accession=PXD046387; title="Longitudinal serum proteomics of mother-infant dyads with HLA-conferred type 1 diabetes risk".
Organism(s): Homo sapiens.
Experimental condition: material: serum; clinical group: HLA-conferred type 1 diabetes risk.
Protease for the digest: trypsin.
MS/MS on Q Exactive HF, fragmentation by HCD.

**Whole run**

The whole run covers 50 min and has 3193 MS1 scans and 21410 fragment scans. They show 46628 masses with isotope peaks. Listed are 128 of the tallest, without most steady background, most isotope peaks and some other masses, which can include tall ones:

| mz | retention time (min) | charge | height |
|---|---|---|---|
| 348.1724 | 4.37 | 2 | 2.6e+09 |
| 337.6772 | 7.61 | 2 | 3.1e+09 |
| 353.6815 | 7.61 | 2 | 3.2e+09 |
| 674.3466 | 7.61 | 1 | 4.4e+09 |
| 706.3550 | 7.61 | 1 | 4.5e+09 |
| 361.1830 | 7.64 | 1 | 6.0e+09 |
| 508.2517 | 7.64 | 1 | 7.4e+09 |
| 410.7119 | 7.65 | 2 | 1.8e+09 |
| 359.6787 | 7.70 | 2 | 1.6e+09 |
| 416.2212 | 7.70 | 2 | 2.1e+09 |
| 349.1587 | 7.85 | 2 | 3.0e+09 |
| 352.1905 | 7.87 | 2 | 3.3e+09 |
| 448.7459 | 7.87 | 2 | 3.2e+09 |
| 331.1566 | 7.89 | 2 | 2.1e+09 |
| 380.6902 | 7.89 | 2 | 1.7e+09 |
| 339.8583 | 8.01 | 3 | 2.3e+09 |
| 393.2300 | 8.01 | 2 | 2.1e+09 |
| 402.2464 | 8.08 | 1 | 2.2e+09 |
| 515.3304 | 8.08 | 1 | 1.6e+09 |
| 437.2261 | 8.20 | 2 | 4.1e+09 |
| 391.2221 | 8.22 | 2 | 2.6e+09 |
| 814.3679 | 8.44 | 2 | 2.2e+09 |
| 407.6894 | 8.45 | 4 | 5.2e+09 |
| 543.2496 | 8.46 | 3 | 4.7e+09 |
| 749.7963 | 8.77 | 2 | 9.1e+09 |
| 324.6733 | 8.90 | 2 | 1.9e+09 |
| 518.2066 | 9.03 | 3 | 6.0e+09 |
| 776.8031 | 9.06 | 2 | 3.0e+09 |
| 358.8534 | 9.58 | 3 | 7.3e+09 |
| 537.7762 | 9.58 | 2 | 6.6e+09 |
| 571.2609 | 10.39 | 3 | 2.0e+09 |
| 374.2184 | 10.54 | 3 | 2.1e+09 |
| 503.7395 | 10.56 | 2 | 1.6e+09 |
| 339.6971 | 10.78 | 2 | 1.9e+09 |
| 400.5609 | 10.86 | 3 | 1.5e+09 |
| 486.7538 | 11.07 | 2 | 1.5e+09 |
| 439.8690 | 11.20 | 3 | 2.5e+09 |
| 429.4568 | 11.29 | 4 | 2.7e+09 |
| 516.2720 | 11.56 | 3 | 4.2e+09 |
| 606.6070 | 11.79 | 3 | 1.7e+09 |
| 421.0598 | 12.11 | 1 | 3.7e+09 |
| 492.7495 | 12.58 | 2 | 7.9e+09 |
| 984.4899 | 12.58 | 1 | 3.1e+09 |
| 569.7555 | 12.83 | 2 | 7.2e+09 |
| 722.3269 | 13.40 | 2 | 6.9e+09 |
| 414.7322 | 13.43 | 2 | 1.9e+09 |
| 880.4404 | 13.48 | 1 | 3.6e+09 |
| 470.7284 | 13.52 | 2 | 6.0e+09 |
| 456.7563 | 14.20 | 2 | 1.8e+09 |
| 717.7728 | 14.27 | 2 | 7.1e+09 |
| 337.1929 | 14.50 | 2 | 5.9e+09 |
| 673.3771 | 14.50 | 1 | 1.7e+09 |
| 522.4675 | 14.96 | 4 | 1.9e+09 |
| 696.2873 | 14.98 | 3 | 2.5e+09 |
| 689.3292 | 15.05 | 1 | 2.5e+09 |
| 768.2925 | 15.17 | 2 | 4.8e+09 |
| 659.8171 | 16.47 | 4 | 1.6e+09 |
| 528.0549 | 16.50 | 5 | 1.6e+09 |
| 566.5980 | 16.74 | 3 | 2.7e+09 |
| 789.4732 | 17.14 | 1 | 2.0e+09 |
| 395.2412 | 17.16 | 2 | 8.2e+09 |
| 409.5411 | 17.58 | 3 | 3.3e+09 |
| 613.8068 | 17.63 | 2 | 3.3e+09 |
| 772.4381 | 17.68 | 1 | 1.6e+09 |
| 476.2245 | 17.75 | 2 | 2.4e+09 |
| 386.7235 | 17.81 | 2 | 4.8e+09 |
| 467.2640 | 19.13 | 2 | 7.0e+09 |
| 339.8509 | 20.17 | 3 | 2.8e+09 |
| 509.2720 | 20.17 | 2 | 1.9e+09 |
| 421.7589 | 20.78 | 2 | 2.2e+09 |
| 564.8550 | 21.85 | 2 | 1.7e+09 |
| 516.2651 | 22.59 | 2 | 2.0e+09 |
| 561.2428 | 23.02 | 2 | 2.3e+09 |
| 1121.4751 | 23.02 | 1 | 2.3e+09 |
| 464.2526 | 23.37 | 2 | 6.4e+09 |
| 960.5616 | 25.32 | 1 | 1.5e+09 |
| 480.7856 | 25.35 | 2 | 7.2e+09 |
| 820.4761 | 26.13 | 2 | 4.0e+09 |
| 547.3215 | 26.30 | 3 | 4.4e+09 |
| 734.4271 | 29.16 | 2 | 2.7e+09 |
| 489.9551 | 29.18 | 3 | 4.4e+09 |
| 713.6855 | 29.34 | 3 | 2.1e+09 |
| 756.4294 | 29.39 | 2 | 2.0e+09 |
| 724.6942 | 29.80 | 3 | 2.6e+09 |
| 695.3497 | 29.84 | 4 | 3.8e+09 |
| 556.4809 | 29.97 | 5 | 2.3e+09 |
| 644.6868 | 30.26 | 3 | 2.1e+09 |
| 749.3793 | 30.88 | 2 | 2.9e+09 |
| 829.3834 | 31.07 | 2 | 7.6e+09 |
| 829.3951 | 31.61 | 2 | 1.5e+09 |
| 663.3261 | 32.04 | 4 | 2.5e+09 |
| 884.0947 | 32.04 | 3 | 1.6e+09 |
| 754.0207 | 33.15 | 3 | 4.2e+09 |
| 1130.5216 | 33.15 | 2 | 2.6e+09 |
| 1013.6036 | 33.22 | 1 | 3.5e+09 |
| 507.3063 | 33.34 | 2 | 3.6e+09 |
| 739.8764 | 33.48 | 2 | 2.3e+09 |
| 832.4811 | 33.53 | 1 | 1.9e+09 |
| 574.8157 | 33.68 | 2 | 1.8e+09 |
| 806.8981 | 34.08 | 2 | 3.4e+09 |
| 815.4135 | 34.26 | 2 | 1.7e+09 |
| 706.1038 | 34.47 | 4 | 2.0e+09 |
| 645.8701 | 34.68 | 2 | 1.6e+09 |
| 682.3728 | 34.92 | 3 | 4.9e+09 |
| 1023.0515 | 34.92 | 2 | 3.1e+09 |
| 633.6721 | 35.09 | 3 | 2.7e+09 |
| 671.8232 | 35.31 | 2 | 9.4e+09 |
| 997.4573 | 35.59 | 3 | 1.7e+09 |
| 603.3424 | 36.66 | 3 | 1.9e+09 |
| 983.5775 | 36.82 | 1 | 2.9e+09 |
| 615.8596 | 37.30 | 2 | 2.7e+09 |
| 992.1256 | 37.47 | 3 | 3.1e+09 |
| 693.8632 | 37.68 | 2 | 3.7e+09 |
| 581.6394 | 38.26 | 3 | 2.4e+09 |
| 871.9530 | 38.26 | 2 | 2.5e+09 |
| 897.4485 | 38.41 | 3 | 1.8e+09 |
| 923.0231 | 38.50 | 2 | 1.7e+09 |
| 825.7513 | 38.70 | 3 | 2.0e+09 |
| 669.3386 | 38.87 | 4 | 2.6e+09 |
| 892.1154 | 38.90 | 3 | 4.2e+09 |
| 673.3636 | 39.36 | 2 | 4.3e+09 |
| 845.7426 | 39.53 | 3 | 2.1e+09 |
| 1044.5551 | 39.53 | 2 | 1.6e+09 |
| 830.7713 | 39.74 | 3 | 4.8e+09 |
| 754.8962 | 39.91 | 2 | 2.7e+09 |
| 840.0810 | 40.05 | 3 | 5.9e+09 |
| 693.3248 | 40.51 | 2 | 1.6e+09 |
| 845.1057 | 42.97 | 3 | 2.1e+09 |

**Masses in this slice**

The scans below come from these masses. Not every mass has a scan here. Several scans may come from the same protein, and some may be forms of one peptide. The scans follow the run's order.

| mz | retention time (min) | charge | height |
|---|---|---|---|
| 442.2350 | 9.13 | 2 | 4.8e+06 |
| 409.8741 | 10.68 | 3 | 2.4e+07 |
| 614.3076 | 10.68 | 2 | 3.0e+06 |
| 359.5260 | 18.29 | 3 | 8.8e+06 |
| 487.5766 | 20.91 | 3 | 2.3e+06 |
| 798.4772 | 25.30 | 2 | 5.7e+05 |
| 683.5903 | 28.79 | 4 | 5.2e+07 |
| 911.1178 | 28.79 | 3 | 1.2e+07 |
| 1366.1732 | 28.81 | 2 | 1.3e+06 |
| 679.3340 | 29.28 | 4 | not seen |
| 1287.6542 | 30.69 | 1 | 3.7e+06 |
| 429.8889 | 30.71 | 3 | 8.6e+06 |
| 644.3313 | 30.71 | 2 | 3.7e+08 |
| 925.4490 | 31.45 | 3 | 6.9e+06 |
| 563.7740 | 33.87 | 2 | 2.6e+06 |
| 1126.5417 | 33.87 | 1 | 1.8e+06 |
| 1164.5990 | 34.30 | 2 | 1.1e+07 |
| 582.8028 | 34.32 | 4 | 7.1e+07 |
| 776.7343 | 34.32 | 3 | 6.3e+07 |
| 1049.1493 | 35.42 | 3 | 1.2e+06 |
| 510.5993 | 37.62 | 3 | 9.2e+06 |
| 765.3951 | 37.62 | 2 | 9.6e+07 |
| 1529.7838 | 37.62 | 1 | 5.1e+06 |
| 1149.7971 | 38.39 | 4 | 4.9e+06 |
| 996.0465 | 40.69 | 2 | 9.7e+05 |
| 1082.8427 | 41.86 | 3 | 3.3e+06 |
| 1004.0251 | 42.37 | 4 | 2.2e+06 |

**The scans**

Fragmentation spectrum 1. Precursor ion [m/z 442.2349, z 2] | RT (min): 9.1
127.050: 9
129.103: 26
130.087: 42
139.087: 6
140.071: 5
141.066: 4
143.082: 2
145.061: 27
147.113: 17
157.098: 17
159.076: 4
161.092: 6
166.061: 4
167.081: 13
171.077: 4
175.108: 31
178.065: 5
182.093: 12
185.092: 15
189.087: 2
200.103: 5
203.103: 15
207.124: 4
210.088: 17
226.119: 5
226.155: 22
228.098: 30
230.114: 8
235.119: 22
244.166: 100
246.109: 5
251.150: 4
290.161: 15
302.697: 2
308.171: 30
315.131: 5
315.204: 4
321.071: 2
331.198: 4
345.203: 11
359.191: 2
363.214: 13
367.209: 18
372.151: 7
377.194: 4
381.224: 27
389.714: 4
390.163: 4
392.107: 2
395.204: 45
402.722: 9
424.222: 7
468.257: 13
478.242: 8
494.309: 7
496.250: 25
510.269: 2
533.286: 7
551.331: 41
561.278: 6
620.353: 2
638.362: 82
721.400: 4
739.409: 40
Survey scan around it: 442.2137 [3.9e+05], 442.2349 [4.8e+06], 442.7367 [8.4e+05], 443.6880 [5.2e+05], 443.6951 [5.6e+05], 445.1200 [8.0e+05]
Leading candidate: [+43.0058]-TTSGIHPK (0.90)
Protein: Platelet basic protein (PPBP, P02775)
Annotation: [(129.103, "y1-H2O"), (130.087, "y1-NH3"), (145.061, "b1"), (147.113, "y1"), (161.092, "internal-TS-CO"), (171.077, "internal-TS-H2O"), (189.087, "internal-TS"), (207.124, "internal-HP-CO"), (226.155, "y2-H2O"), (228.098, "b2-H2O"), (235.119, "internal-HP"), (244.166, "y2"), (246.109, "b2"), (251.150, "internal-IH"), (308.171, "internal-GIH"), (315.131, "b3-H2O"), (359.191, "internal-TSGI"), (363.214, "y3-H2O"), (372.151, "b4-H2O"), (381.224, "y3"), (390.163, "b4"), (395.204, "internal-SGIH"), (494.309, "y4"), (551.331, "y5"), (620.353, "y6-H2O"), (638.362, "y6"), (721.400, "y7-H2O"), (739.409, "y7")]

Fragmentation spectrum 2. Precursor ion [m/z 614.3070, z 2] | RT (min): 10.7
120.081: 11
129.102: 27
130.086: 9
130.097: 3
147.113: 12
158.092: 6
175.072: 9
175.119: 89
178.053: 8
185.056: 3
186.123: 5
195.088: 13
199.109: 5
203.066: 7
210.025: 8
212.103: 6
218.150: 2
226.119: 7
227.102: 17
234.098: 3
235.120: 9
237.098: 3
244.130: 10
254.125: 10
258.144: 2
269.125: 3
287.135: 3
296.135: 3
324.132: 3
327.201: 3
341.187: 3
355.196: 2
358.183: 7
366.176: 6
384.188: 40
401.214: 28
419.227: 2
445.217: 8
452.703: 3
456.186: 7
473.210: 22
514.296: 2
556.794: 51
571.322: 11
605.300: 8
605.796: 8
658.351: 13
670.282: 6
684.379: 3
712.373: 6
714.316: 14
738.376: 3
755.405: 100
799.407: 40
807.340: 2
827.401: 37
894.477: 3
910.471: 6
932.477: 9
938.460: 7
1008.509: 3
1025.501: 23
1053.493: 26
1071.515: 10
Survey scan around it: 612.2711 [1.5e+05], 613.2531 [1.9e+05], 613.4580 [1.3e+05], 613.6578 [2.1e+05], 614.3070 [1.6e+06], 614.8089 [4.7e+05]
Leading candidate: DSNRPSGIPER (0.99)
Protein: Immunoglobulin lambda variable 3-9 (IGLV3-9, A0A075B6K5) (or a close relative)
Annotation: [(158.092, "y1-NH3"), (175.072, "a2"), (175.119, "y1"), (185.056, "b2-H2O"), (199.109, "internal-PE-CO"), (203.066, "b2"), (227.102, "internal-PE"), (258.144, "internal-SGI"), (287.135, "y2-NH3"), (355.196, "internal-PSGI"), (358.183, "internal-SNR"), (384.188, "y3-NH3"), (401.214, "y3"), (445.217, "a4"), (456.186, "b4-NH3"), (473.210, "b4"), (514.296, "y4"), (556.794, "y10 2+"), (571.322, "y5"), (605.300, "prec-H2O 2+"), (605.796, "prec-NH3 2+"), (658.351, "y6"), (714.316, "b7"), (738.376, "y7-NH3"), (755.405, "y7"), (799.407, "a8"), (827.401, "b8"), (894.477, "y8-NH3"), (1025.501, "a10"), (1053.493, "b10")]

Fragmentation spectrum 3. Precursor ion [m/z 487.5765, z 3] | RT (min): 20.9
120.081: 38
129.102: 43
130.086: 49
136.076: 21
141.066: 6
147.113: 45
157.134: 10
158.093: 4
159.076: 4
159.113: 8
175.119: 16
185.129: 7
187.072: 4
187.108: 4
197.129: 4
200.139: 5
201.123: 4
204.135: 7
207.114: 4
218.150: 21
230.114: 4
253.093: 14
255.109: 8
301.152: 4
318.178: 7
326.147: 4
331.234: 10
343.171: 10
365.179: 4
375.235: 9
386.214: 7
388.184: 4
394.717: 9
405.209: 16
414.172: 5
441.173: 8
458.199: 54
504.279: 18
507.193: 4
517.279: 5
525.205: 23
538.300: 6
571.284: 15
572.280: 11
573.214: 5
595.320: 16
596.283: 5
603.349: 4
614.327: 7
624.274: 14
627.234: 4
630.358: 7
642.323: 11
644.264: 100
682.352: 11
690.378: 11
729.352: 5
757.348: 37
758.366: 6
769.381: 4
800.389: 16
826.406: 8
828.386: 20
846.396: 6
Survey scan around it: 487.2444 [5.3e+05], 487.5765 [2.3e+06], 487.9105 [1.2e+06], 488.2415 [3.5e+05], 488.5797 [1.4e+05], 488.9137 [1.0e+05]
Leading candidate: DHSGQVFSVVSNGK (0.99)
Protein: Thrombospondin-1 (THBS1, P07996)
Annotation: [(120.081, "immonium F"), (129.102, "y1-H2O"), (130.086, "y1-NH3"), (147.113, "y1"), (187.108, "y2-NH3"), (204.135, "y2"), (253.093, "b2"), (301.152, "y3-NH3"), (318.178, "y3"), (388.184, "y4-NH3"), (405.209, "y4"), (504.279, "y5"), (507.193, "b5-H2O"), (525.205, "b5"), (572.280, "b11 2+"), (596.283, "a6"), (603.349, "y6"), (624.274, "b6"), (690.378, "y7")]

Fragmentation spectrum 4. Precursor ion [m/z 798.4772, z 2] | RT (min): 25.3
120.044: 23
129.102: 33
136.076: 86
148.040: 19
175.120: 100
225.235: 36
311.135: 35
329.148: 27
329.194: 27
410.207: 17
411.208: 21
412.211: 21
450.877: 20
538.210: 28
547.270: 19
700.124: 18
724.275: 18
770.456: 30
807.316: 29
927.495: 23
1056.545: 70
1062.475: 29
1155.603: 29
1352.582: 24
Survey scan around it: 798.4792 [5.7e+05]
Leading candidate: none found

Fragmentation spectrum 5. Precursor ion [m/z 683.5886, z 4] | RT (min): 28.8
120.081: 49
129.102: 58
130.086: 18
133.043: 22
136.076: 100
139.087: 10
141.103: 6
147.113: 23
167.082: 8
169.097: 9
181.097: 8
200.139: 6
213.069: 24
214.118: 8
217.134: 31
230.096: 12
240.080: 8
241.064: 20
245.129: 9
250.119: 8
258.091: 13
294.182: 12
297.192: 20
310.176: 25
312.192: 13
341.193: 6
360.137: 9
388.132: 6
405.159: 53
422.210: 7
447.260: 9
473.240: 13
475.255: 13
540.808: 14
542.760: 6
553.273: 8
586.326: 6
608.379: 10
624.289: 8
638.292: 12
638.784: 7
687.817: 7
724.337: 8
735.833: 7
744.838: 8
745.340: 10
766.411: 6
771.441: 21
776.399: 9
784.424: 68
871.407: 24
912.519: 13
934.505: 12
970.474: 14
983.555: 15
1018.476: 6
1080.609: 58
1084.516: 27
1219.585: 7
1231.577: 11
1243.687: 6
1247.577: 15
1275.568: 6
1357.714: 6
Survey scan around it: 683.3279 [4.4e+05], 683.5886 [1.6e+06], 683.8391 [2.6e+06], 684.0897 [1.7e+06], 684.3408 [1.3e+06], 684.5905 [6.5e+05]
Leading candidate: C[+57.0215]PFPSRPDNGFVNYPAKPTLYYK (0.99)
Protein: Beta-2-glycoprotein 1 (APOH, P02749)
Annotation: [(120.081, "immonium F"), (129.102, "y1-H2O"), (130.086, "y1-NH3"), (133.043, "a1"), (136.076, "immonium Y"), (141.103, "internal-PA-CO"), (147.113, "y1"), (169.097, "internal-PA"), (200.139, "internal-AK"), (214.118, "internal-VN"), (217.134, "internal-PF-CO"), (230.096, "a2"), (240.080, "b2-H2O"), (245.129, "internal-PF"), (258.091, "b2"), (294.182, "internal-PTL-H2O"), (297.192, "internal-PAK"), (310.176, "y2"), (312.192, "internal-PTL"), (341.193, "internal-PSR"), (405.159, "b3"), (473.240, "y3"), (475.255, "internal-PTLY"), (540.808, "y9 2+"), (553.273, "internal-PSRPD"), (586.326, "y4"), (608.379, "internal-PAKPTL"), (687.817, "b12 2+"), (735.833, "b13-H2O 2+"), (744.838, "b13 2+"), (745.340, "b6"), (766.411, "y6-H2O"), (776.399, "y20 3+"), (784.424, "y6"), (912.519, "y7"), (983.555, "y8"), (1080.609, "y9"), (1275.568, "b11"), (1357.714, "y11")]

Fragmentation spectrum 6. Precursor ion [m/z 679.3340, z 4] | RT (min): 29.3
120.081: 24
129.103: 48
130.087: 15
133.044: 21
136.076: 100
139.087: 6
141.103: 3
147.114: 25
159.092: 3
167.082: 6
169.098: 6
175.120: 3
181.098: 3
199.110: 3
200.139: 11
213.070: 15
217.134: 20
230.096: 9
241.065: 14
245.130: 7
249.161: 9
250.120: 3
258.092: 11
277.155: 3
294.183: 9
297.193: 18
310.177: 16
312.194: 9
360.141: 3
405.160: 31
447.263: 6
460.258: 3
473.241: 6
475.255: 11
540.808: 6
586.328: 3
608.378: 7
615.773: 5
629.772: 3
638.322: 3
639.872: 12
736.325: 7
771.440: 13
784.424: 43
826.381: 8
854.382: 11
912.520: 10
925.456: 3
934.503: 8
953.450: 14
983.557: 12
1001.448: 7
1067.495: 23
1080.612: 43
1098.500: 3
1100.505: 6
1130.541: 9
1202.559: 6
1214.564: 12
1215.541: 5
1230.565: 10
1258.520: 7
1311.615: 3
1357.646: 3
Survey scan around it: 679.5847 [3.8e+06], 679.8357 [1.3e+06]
Compared with scan 5, this peptide measures about 17.02 Da lighter. The peaks in common include scan 5's y2, y3, y4, y6, y7, y8, y9 and y9 2+. Shifted by that mass, divided by the ion's charge: that scan's b2 to 241.065, b13 2+ to 736.325.
Leading candidate: C[+39.9949]PFPSRPDNGFVNYPAKPTLYYK (0.75); alternatively something unlisted (0.25)
Protein: Beta-2-glycoprotein 1 (APOH, P02749), if the peptide is right
Annotation: [(120.081, "immonium F"), (129.103, "y1-H2O"), (130.087, "y1-NH3"), (136.076, "immonium Y"), (141.103, "internal-PA-CO"), (147.114, "y1"), (169.098, "internal-PA"), (181.098, "internal-PT-H2O"), (199.110, "internal-PT"), (200.139, "internal-AK"), (213.070, "a2"), (217.134, "internal-PF-CO"), (241.065, "b2"), (245.130, "internal-PF"), (249.161, "internal-LY-CO"), (277.155, "internal-LY"), (294.183, "internal-PTL-H2O"), (297.193, "internal-PAK"), (310.177, "y2"), (312.194, "internal-PTL"), (360.141, "a3"), (460.258, "internal-YPAK"), (473.241, "y3"), (475.255, "internal-PTLY"), (540.808, "y9 2+"), (586.328, "y4"), (608.378, "internal-PAKPTL"), (629.772, "b11 2+"), (638.322, "internal-PTLYY"), (736.325, "b13 2+"), (784.424, "y6"), (912.520, "y7"), (983.557, "y8"), (1080.612, "y9"), (1258.520, "b11")]

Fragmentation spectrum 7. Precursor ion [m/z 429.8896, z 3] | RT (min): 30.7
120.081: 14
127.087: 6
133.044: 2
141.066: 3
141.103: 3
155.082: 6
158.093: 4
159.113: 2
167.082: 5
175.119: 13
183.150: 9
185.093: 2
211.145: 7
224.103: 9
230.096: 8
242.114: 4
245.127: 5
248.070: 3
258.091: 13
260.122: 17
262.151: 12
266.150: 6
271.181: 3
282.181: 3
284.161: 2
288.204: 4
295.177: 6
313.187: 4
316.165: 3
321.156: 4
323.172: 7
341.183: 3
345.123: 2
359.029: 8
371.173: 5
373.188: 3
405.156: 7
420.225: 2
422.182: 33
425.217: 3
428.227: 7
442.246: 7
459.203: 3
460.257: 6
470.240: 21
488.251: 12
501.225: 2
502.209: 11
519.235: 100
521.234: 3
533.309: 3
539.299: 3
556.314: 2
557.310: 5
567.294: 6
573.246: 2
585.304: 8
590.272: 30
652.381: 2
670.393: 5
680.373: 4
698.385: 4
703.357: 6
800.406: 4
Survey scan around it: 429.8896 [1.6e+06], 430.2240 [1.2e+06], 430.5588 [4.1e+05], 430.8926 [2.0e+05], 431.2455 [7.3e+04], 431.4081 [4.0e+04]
Leading candidate: GPSVFPLAPC[+57.0215]SR (0.99)
Protein: Immunoglobulin heavy constant gamma 2 (IGHG2, P01859) (or a close relative)
Annotation: [(120.081, "immonium F"), (127.087, "a2"), (133.044, "immonium C(cam)"), (155.082, "b2"), (158.093, "y1-NH3"), (167.082, "internal-PS-H2O"), (175.119, "y1"), (183.150, "internal-PL-CO"), (185.093, "internal-PS"), (211.145, "internal-PL"), (224.103, "b3-H2O"), (230.096, "internal-PC[+57.0215]-CO"), (242.114, "b3"), (245.127, "y2-NH3"), (248.070, "internal-C[+57.0215]S"), (258.091, "internal-PC[+57.0215]"), (260.122, "y4 2+"), (262.151, "y2"), (266.150, "internal-PSV-H2O"), (282.181, "internal-PLA"), (284.161, "internal-PSV"), (313.187, "a4"), (323.172, "b4-H2O"), (341.183, "b4"), (345.123, "internal-PC[+57.0215]S"), (405.156, "y3-NH3"), (422.182, "y3"), (460.257, "a5"), (470.240, "b5-H2O"), (488.251, "b5"), (501.225, "y4-H2O"), (502.209, "y4-NH3"), (519.235, "y4"), (557.310, "a6"), (567.294, "y10 2+"), (573.246, "y5-NH3"), (585.304, "b6"), (590.272, "y5"), (670.393, "a7"), (680.373, "b7-H2O"), (698.385, "b7"), (703.357, "y6"), (800.406, "y7")]

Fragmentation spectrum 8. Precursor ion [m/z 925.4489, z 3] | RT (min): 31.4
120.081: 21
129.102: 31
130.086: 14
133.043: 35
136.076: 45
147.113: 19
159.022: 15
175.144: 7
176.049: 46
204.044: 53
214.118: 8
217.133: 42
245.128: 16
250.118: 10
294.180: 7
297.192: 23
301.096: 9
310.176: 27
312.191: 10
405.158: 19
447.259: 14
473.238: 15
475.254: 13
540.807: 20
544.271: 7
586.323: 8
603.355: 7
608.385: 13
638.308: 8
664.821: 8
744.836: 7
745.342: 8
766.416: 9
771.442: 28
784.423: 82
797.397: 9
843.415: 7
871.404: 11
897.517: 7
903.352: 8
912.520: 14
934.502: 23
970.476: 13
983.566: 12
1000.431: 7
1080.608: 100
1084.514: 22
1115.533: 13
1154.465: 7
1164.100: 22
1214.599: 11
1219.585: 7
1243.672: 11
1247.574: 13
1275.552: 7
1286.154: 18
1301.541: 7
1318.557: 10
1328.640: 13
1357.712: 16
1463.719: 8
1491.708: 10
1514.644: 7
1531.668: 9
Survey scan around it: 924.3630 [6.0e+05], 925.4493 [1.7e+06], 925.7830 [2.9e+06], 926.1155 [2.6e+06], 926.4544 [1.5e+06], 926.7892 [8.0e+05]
Compared with scan 5, this peptide measures about 43.00 Da heavier. Recurring here: scan 5's y2, y3, y4, y6, y7, y9, y9 2+ and y11. Shifted by that mass: scan 5's b2 to 301.096, b11 to 1318.557.
Leading candidate: [+43.0058]-C[+57.0215]PFPSRPDNGFVNYPAKPTLYYK (0.90)
Protein: Beta-2-glycoprotein 1 (APOH, P02749)
Annotation: [(120.081, "immonium F"), (129.102, "y1-H2O"), (130.086, "y1-NH3"), (133.043, "immonium C(cam)"), (136.076, "immonium Y"), (147.113, "y1"), (176.049, "a1"), (204.044, "b1"), (214.118, "internal-VN"), (217.133, "internal-PF-CO"), (245.128, "internal-PF"), (294.180, "internal-PTL-H2O"), (297.192, "internal-PAK"), (301.096, "b2"), (310.176, "y2"), (312.191, "internal-PTL"), (473.238, "y3"), (475.254, "internal-PTLY"), (540.807, "y9 2+"), (586.323, "y4"), (766.416, "y6-H2O"), (784.423, "y6"), (912.520, "y7"), (1000.431, "b8"), (1080.608, "y9"), (1154.465, "b10-NH3"), (1164.100, "y20 2+"), (1243.672, "y10"), (1286.154, "y22 2+"), (1301.541, "b11-NH3"), (1318.557, "b11"), (1357.712, "y11"), (1514.644, "b13-NH3"), (1531.668, "b13")]

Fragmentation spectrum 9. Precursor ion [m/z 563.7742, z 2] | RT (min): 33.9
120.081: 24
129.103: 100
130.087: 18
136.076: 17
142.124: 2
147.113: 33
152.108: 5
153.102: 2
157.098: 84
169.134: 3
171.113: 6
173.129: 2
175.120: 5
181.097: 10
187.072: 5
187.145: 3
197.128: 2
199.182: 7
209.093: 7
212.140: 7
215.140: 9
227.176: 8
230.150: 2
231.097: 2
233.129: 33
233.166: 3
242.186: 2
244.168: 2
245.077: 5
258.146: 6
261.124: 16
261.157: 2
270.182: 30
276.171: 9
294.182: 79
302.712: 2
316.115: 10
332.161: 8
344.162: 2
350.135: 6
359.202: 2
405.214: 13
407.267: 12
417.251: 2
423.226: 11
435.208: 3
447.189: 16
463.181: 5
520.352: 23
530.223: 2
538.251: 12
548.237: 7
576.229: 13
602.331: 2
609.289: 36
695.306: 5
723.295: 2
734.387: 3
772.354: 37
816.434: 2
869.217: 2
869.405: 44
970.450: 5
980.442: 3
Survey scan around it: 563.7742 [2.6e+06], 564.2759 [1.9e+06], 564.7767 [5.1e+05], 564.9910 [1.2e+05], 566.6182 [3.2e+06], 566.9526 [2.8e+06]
Leading candidate: [+43.0058]-LTPYADEFK (0.90)
Protein: Apolipoprotein A-IV (APOA4, P06727)
Annotation: [(120.081, "immonium F"), (129.103, "a1"), (130.087, "y1-NH3"), (136.076, "immonium Y"), (147.113, "y1"), (157.098, "b1"), (187.072, "internal-AD"), (230.150, "a2"), (233.129, "internal-PY-CO"), (245.077, "internal-DE"), (258.146, "b2"), (261.124, "internal-PY"), (276.171, "y2-H2O"), (294.182, "y2"), (316.115, "internal-ADE"), (332.161, "internal-PYA"), (350.135, "internal-YAD"), (405.214, "y3-H2O"), (423.226, "y3"), (435.208, "y7 2+"), (447.189, "internal-PYAD"), (463.181, "internal-ADEF"), (538.251, "y4"), (576.229, "internal-PYADE"), (609.289, "y5"), (772.354, "y6"), (869.405, "y7"), (970.450, "y8"), (980.442, "b8")]

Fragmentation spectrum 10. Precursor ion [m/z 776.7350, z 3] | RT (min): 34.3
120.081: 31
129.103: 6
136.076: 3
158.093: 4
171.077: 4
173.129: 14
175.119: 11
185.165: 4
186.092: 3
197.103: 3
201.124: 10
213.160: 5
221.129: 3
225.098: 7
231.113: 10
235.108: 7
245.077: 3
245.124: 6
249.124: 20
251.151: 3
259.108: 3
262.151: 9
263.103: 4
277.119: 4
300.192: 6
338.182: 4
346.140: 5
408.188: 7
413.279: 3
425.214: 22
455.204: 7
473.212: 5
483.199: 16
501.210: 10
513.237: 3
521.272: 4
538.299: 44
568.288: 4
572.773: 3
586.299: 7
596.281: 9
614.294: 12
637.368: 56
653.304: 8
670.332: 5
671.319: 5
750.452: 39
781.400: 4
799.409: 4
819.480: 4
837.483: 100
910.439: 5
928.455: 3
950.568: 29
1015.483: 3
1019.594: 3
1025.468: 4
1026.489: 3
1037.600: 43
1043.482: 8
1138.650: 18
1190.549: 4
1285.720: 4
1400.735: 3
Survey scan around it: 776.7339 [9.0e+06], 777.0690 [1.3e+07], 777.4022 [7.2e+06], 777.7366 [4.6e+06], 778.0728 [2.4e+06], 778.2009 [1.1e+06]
Leading candidate: EFSHLGKEDFTSLSLVLYSR (0.99)
Protein: Vitamin D-binding protein (GC, P02774)
Annotation: [(120.081, "immonium F"), (136.076, "immonium Y"), (158.093, "y1-NH3"), (173.129, "internal-SL-CO"), (175.119, "y1"), (185.165, "internal-LV-CO"), (197.103, "internal-SH-CO"), (201.124, "internal-SL"), (213.160, "internal-LV"), (225.098, "internal-SH"), (235.108, "internal-FS"), (245.077, "internal-ED"), (245.124, "y2-NH3"), (249.124, "a2"), (251.151, "internal-HL"), (259.108, "b2-H2O"), (262.151, "y2"), (263.103, "internal-DF"), (277.119, "b2"), (300.192, "internal-SLV"), (338.182, "internal-SHL"), (346.140, "b3-H2O"), (408.188, "y3-NH3"), (413.279, "internal-LSLV"), (425.214, "y3"), (473.212, "a4"), (483.199, "b4-H2O"), (501.210, "b4"), (513.237, "b9-H2O 2+"), (521.272, "y4-NH3"), (538.299, "y4"), (586.299, "a5"), (596.281, "b5-H2O"), (614.294, "b5"), (637.368, "y5"), (653.304, "b6-H2O"), (671.319, "b6"), (750.452, "y6"), (781.400, "b7-H2O"), (799.409, "b7"), (819.480, "y7-H2O"), (837.483, "y7"), (910.439, "b8-H2O"), (928.455, "b8"), (950.568, "y8"), (1015.483, "a9"), (1019.594, "y9-H2O"), (1025.468, "b9-H2O"), (1037.600, "y9"), (1043.482, "b9"), (1138.650, "y10"), (1190.549, "b10"), (1285.720, "y11"), (1400.735, "y12")]

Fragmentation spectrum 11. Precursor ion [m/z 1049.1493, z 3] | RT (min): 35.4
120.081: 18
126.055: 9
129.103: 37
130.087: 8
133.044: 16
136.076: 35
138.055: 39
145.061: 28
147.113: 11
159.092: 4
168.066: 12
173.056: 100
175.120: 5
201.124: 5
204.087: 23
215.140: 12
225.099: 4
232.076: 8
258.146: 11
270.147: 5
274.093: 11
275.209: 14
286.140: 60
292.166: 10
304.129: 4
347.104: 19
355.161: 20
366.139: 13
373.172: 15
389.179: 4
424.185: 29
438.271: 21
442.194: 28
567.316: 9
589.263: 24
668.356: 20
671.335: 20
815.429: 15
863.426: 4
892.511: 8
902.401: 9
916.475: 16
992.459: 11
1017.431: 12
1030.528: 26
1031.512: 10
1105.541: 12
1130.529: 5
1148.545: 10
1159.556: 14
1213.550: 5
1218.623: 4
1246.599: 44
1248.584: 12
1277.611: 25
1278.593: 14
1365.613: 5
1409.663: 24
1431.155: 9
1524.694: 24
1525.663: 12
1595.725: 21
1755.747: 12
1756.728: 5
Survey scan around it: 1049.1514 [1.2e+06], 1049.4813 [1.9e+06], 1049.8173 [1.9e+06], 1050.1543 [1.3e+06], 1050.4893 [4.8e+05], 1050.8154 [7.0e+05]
Leading candidate: [+43.0058]-ELSSFIDKGQELC[+57.0215]ADYSENTFTEYKK (0.90)
Protein: Vitamin D-binding protein (GC, P02774)
Annotation: [(120.081, "immonium F"), (129.103, "y1-H2O"), (130.087, "y1-NH3"), (133.044, "immonium C(cam)"), (136.076, "immonium Y"), (145.061, "a1"), (147.113, "y1"), (173.056, "b1"), (201.124, "internal-LS"), (232.076, "internal-C[+57.0215]A"), (258.146, "a2"), (275.209, "y2"), (286.140, "b2"), (292.166, "internal-YK"), (347.104, "internal-C[+57.0215]AD"), (355.161, "b3-H2O"), (373.172, "b3"), (438.271, "y3"), (442.194, "b4-H2O"), (567.316, "y4"), (589.263, "b5-H2O"), (668.356, "y5"), (815.429, "y6"), (916.475, "y7"), (1030.528, "y8"), (1159.556, "y9"), (1213.550, "y20 2+"), (1246.599, "y10"), (1277.611, "b11"), (1409.663, "y11"), (1524.694, "y12"), (1595.725, "y13"), (1755.747, "y14")]

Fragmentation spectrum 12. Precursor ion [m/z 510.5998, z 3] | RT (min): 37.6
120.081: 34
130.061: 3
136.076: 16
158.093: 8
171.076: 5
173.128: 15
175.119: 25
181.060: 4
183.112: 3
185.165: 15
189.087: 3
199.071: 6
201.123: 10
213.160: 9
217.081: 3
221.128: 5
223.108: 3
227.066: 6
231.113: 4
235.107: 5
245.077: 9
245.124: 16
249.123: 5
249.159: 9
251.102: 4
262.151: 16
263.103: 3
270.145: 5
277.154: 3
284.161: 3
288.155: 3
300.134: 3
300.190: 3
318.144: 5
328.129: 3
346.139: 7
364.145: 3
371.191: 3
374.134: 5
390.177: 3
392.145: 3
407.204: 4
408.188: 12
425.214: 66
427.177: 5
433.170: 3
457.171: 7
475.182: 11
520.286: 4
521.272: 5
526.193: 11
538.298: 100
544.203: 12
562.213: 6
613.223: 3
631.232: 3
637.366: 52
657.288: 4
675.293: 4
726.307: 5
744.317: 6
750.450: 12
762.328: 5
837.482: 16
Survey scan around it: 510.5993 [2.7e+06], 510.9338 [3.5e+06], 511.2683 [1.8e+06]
Against scan 10, the neutral mass is about 798.41 Da lighter. Shared peaks include that scan's y1, y2, y3, y4, y5, y6 and y7. Shifted by that mass: that scan's b9 to 245.077 (b2 here), b10 to 392.145 (b3 here).
Leading candidate: EDFTSLSLVLYSR (0.99)
Protein: Vitamin D-binding protein (GC, P02774)
Annotation: [(120.081, "immonium F"), (136.076, "immonium Y"), (158.093, "y1-NH3"), (171.076, "internal-TS-H2O"), (173.128, "internal-SL-CO"), (175.119, "y1"), (183.112, "internal-SL-H2O"), (185.165, "internal-LV-CO"), (189.087, "internal-TS"), (201.123, "internal-SL"), (213.160, "internal-LV"), (217.081, "a2"), (221.128, "internal-FT-CO"), (223.108, "internal-YS-CO"), (227.066, "b2-H2O"), (231.113, "internal-FT-H2O"), (235.107, "internal-DF-CO"), (245.077, "b2"), (245.124, "y2-NH3"), (249.123, "internal-FT"), (249.159, "internal-LY-CO"), (251.102, "internal-YS"), (262.151, "y2"), (263.103, "internal-DF"), (270.145, "internal-SLS-H2O"), (277.154, "internal-LY"), (288.155, "internal-SLS"), (300.190, "internal-SLV"), (374.134, "b3-H2O"), (392.145, "b3"), (407.204, "y3-H2O"), (408.188, "y3-NH3"), (425.214, "y3"), (475.182, "b4-H2O"), (520.286, "y4-H2O"), (521.272, "y4-NH3"), (538.298, "y4"), (562.213, "b5-H2O"), (637.366, "y5"), (675.293, "b6-H2O"), (750.450, "y6"), (762.328, "b7-H2O"), (837.482, "y7")]

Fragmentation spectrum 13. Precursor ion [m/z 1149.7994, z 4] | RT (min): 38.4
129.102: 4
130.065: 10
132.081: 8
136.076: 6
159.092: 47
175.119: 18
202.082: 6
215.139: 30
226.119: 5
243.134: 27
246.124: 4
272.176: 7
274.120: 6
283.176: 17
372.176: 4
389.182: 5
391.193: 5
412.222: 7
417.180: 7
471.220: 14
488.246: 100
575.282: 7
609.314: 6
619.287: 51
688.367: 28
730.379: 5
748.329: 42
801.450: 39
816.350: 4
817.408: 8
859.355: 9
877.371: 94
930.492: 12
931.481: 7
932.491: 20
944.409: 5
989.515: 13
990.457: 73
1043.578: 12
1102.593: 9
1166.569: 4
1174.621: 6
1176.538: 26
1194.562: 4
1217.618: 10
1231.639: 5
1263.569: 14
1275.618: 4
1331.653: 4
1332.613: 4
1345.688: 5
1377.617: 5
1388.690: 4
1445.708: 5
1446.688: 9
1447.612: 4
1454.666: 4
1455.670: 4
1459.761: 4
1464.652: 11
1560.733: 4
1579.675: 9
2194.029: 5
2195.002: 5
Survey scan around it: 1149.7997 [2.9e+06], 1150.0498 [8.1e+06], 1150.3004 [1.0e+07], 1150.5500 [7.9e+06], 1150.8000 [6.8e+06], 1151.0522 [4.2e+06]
Leading candidate: LEPGKEYLIMGLDGATYDLEGHPQYLLDSNSWIEEMPSER (0.98)
Protein: Complement C4-B (C4B, P0C0L5) (or a close relative)
Annotation: [(136.076, "immonium Y"), (159.092, "immonium W"), (175.119, "y1"), (202.082, "internal-SN"), (215.139, "a2"), (226.119, "internal-PQ"), (243.134, "b2"), (246.124, "internal-SW-CO"), (274.120, "internal-SW"), (283.176, "internal-PGK"), (372.176, "internal-IEE"), (389.182, "internal-PQY"), (391.193, "y3"), (412.222, "internal-EPGK"), (417.180, "internal-MGLD"), (471.220, "y4-NH3"), (488.246, "y4"), (575.282, "internal-PGKEY"), (619.287, "y5"), (688.367, "internal-PGKEYL"), (730.379, "b13 2+"), (748.329, "y6"), (817.408, "b7"), (859.355, "y7-H2O"), (877.371, "y7"), (930.492, "b8"), (990.457, "y8"), (1043.578, "b9"), (1174.621, "b10"), (1176.538, "y9"), (1194.562, "y20 2+"), (1231.639, "b11"), (1263.569, "y10"), (1377.617, "y11"), (1447.612, "y12-NH3"), (1454.666, "y24 2+"), (1459.761, "b13"), (1464.652, "y12"), (1579.675, "y13"), (2194.029, "y18")]

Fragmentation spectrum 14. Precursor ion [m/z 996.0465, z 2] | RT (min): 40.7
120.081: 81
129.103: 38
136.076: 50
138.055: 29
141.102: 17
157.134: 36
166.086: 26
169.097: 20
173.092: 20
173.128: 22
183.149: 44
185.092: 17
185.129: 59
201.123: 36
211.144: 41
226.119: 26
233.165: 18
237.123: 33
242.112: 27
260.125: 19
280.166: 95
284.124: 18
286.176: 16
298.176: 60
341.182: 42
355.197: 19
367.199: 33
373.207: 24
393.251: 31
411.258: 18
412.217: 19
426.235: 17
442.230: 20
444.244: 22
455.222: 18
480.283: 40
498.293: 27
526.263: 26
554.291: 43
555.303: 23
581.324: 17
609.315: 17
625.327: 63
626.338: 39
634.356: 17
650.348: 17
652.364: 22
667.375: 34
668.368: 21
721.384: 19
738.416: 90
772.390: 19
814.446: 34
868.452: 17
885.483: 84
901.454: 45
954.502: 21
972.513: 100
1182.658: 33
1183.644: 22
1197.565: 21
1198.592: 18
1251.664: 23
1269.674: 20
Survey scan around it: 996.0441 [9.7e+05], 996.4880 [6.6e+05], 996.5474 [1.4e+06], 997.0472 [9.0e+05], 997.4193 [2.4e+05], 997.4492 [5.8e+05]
Leading candidate: APDKNVIFSPLSISTALAF (0.99)
Protein: Alpha-1-antichymotrypsin (SERPINA3, P01011)
Annotation: [(120.081, "immonium F"), (141.102, "a2"), (166.086, "y1"), (169.097, "b2"), (237.123, "y2"), (242.112, "internal-STA-H2O"), (260.125, "internal-STA"), (280.166, "internal-SPL-H2O"), (284.124, "b3"), (286.176, "internal-TAL"), (298.176, "internal-SPL"), (341.182, "internal-PDK"), (373.207, "internal-ISTA"), (411.258, "internal-PLSI"), (412.217, "b4"), (455.222, "internal-PDKN"), (498.293, "internal-PLSIS"), (526.263, "b5"), (554.291, "internal-PDKNV"), (609.315, "y6"), (625.327, "b6"), (626.338, "b12-H2O 2+"), (667.375, "internal-PDKNVI"), (721.384, "b7-NH3"), (738.416, "b7"), (868.452, "b8-NH3"), (885.483, "b8"), (954.502, "b9-H2O"), (972.513, "b9"), (1182.658, "b11"), (1251.664, "b12-H2O"), (1269.674, "b12")]

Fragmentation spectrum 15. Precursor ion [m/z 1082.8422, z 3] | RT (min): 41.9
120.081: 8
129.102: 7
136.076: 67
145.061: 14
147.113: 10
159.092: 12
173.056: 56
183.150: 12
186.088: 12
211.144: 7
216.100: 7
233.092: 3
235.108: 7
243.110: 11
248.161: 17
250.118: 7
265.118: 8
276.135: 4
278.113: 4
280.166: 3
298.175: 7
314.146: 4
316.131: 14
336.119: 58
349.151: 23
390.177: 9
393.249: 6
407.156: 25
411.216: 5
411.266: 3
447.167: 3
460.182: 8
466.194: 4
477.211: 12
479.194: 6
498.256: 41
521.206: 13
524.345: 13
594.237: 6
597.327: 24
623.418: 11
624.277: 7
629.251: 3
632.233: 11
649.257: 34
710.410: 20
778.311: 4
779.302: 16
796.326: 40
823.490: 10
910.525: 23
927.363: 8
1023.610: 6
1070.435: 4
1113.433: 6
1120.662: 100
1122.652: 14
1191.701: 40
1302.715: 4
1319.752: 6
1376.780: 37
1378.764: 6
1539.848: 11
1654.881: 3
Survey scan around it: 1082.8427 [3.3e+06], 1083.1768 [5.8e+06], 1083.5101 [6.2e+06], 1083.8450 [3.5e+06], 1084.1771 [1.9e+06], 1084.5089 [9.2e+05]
Leading candidate: [+43.0058]-EYANQFMWEYSTNYGQAPLSLLVSYTK (0.90)
Protein: Vitamin D-binding protein (GC, P02774)
Annotation: [(120.081, "immonium F"), (129.102, "y1-H2O"), (136.076, "immonium Y"), (145.061, "a1"), (147.113, "y1"), (159.092, "immonium W"), (173.056, "b1"), (183.150, "internal-PL-CO"), (186.088, "internal-AN"), (211.144, "internal-PL"), (216.100, "internal-TN"), (235.108, "internal-YA"), (243.110, "internal-NQ"), (248.161, "y2"), (250.118, "internal-NY-CO"), (265.118, "internal-YT"), (276.135, "internal-QF"), (278.113, "internal-NY"), (280.166, "internal-PLS-H2O"), (298.175, "internal-PLS"), (314.146, "internal-ANQ"), (316.131, "internal-WE"), (336.119, "b2"), (349.151, "internal-YAN"), (390.177, "internal-NQF"), (407.156, "b3"), (447.167, "internal-MWE"), (466.194, "internal-YSTN"), (477.211, "internal-YANQ"), (479.194, "internal-WEY"), (498.256, "y4"), (521.206, "b4"), (524.345, "internal-PLSLL"), (594.237, "internal-FMWE"), (597.327, "y5"), (632.233, "b5-NH3"), (649.257, "b5"), (710.410, "y6"), (778.311, "b6-H2O"), (779.302, "b6-NH3"), (796.326, "b6"), (823.490, "y7"), (910.525, "y8"), (927.363, "b7"), (1023.610, "y9"), (1113.433, "b8"), (1120.662, "y10"), (1191.701, "y11"), (1302.715, "y12-NH3"), (1319.752, "y12"), (1376.780, "y13"), (1539.848, "y14")]

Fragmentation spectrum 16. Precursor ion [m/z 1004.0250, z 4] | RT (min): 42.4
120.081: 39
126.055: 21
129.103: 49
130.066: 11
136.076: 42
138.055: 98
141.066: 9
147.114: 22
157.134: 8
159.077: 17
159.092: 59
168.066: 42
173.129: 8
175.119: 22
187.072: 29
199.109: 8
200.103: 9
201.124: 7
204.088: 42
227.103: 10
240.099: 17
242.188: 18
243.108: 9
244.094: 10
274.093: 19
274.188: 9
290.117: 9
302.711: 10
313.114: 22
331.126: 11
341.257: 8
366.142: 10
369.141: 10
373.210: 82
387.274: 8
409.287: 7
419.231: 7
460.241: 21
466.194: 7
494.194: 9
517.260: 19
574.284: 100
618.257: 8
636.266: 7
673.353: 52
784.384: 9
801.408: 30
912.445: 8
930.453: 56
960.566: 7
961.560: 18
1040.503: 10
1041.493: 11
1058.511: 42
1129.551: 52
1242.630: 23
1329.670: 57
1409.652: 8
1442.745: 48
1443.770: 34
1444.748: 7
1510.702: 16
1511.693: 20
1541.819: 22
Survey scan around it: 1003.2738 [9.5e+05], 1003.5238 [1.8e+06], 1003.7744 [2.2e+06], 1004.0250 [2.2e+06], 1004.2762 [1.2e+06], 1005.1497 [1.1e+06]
Leading candidate: ADGSYAAWLSRGSSTWLTAFVLKVLSLAQEQVGGSPEK selected as M+3 (0.99)
Protein: Complement C4-B (C4B, P0C0L5)
Annotation: [(120.081, "immonium F"), (129.103, "y1-H2O"), (130.066, "y2-NH3 2+"), (136.076, "immonium Y"), (147.114, "y1"), (159.077, "a2"), (159.092, "immonium W"), (173.129, "internal-LS-CO"), (187.072, "b2"), (199.109, "internal-PE-CO"), (200.103, "internal-AQ"), (201.124, "internal-LS"), (227.103, "internal-PE"), (242.188, "internal-LK"), (244.094, "b3"), (313.114, "b4-H2O"), (331.126, "b4"), (341.257, "internal-VLK"), (373.210, "y3"), (419.231, "internal-TAFV"), (460.241, "y4"), (466.194, "a5"), (494.194, "b5"), (517.260, "y5"), (574.284, "y6"), (618.257, "b7-H2O"), (636.266, "b7"), (673.353, "y7"), (784.384, "y8-NH3"), (801.408, "y8"), (912.445, "y9-H2O"), (930.453, "y9"), (1040.503, "y10-H2O"), (1041.493, "y10-NH3"), (1058.511, "y10"), (1129.551, "y11"), (1242.630, "y12"), (1329.670, "y13"), (1409.652, "b14"), (1442.745, "y14"), (1510.702, "b15"), (1511.693, "b15 iso1"), (1541.819, "y15")]

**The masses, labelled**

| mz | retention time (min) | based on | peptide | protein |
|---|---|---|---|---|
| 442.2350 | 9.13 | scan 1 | [+43.0058]-TTSGIHPK | PPBP |
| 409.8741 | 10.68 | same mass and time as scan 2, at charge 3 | DSNRPSGIPER | IGLV3-9 (or a close relative) |
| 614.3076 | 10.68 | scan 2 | DSNRPSGIPER | IGLV3-9 (or a close relative) |
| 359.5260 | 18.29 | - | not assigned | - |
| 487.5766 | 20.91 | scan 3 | DHSGQVFSVVSNGK | THBS1 |
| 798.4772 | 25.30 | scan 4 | not assigned | - |
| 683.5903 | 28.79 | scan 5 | C[+57.0215]PFPSRPDNGFVNYPAKPTLYYK | APOH |
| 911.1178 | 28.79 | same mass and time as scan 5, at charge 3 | C[+57.0215]PFPSRPDNGFVNYPAKPTLYYK | APOH |
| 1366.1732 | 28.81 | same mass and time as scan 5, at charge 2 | C[+57.0215]PFPSRPDNGFVNYPAKPTLYYK | APOH |
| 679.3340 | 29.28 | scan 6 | C[+39.9949]PFPSRPDNGFVNYPAKPTLYYK (uncertain) | APOH, if the peptide is right |
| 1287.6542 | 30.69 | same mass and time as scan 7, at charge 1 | GPSVFPLAPC[+57.0215]SR | IGHG2 (or a close relative) |
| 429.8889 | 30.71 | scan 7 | GPSVFPLAPC[+57.0215]SR | IGHG2 (or a close relative) |
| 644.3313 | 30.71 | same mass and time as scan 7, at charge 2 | GPSVFPLAPC[+57.0215]SR | IGHG2 (or a close relative) |
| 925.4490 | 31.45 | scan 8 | [+43.0058]-C[+57.0215]PFPSRPDNGFVNYPAKPTLYYK | APOH |
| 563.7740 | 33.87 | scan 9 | [+43.0058]-LTPYADEFK | APOA4 |
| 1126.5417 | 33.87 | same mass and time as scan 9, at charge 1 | [+43.0058]-LTPYADEFK | APOA4 |
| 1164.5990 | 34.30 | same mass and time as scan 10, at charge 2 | EFSHLGKEDFTSLSLVLYSR | GC |
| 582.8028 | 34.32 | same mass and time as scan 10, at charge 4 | EFSHLGKEDFTSLSLVLYSR | GC |
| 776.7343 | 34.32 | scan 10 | EFSHLGKEDFTSLSLVLYSR | GC |
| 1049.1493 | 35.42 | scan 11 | [+43.0058]-ELSSFIDKGQELC[+57.0215]ADYSENTFTEYKK | GC |
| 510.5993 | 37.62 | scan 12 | EDFTSLSLVLYSR | GC |
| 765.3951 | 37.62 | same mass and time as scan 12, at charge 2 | EDFTSLSLVLYSR | GC |
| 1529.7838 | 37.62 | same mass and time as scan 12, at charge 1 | EDFTSLSLVLYSR | GC |
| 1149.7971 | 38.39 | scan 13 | LEPGKEYLIMGLDGATYDLEGHPQYLLDSNSWIEEMPSER | C4B (or a close relative) |
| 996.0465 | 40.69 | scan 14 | APDKNVIFSPLSISTALAF | SERPINA3 |
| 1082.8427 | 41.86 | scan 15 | [+43.0058]-EYANQFMWEYSTNYGQAPLSLLVSYTK | GC |
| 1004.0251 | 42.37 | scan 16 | ADGSYAAWLSRGSSTWLTAFVLKVLSLAQEQVGGSPEK selected as M+3 | C4B |

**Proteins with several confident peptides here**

- Scans 10, 11, 12 and 15: 4 peptides of Vitamin D-binding protein (GC, P02774). These scans cover residues 31-50, 154-180 and 395-420 of its 474 residues.
- Scans 13 and 16: 2 peptides of Complement C4-B (C4B, P0C0L5). These scans cover residues 1062-1099 and 1677-1716 of its 1744 residues. 1 of the peptides could also come from a close relative.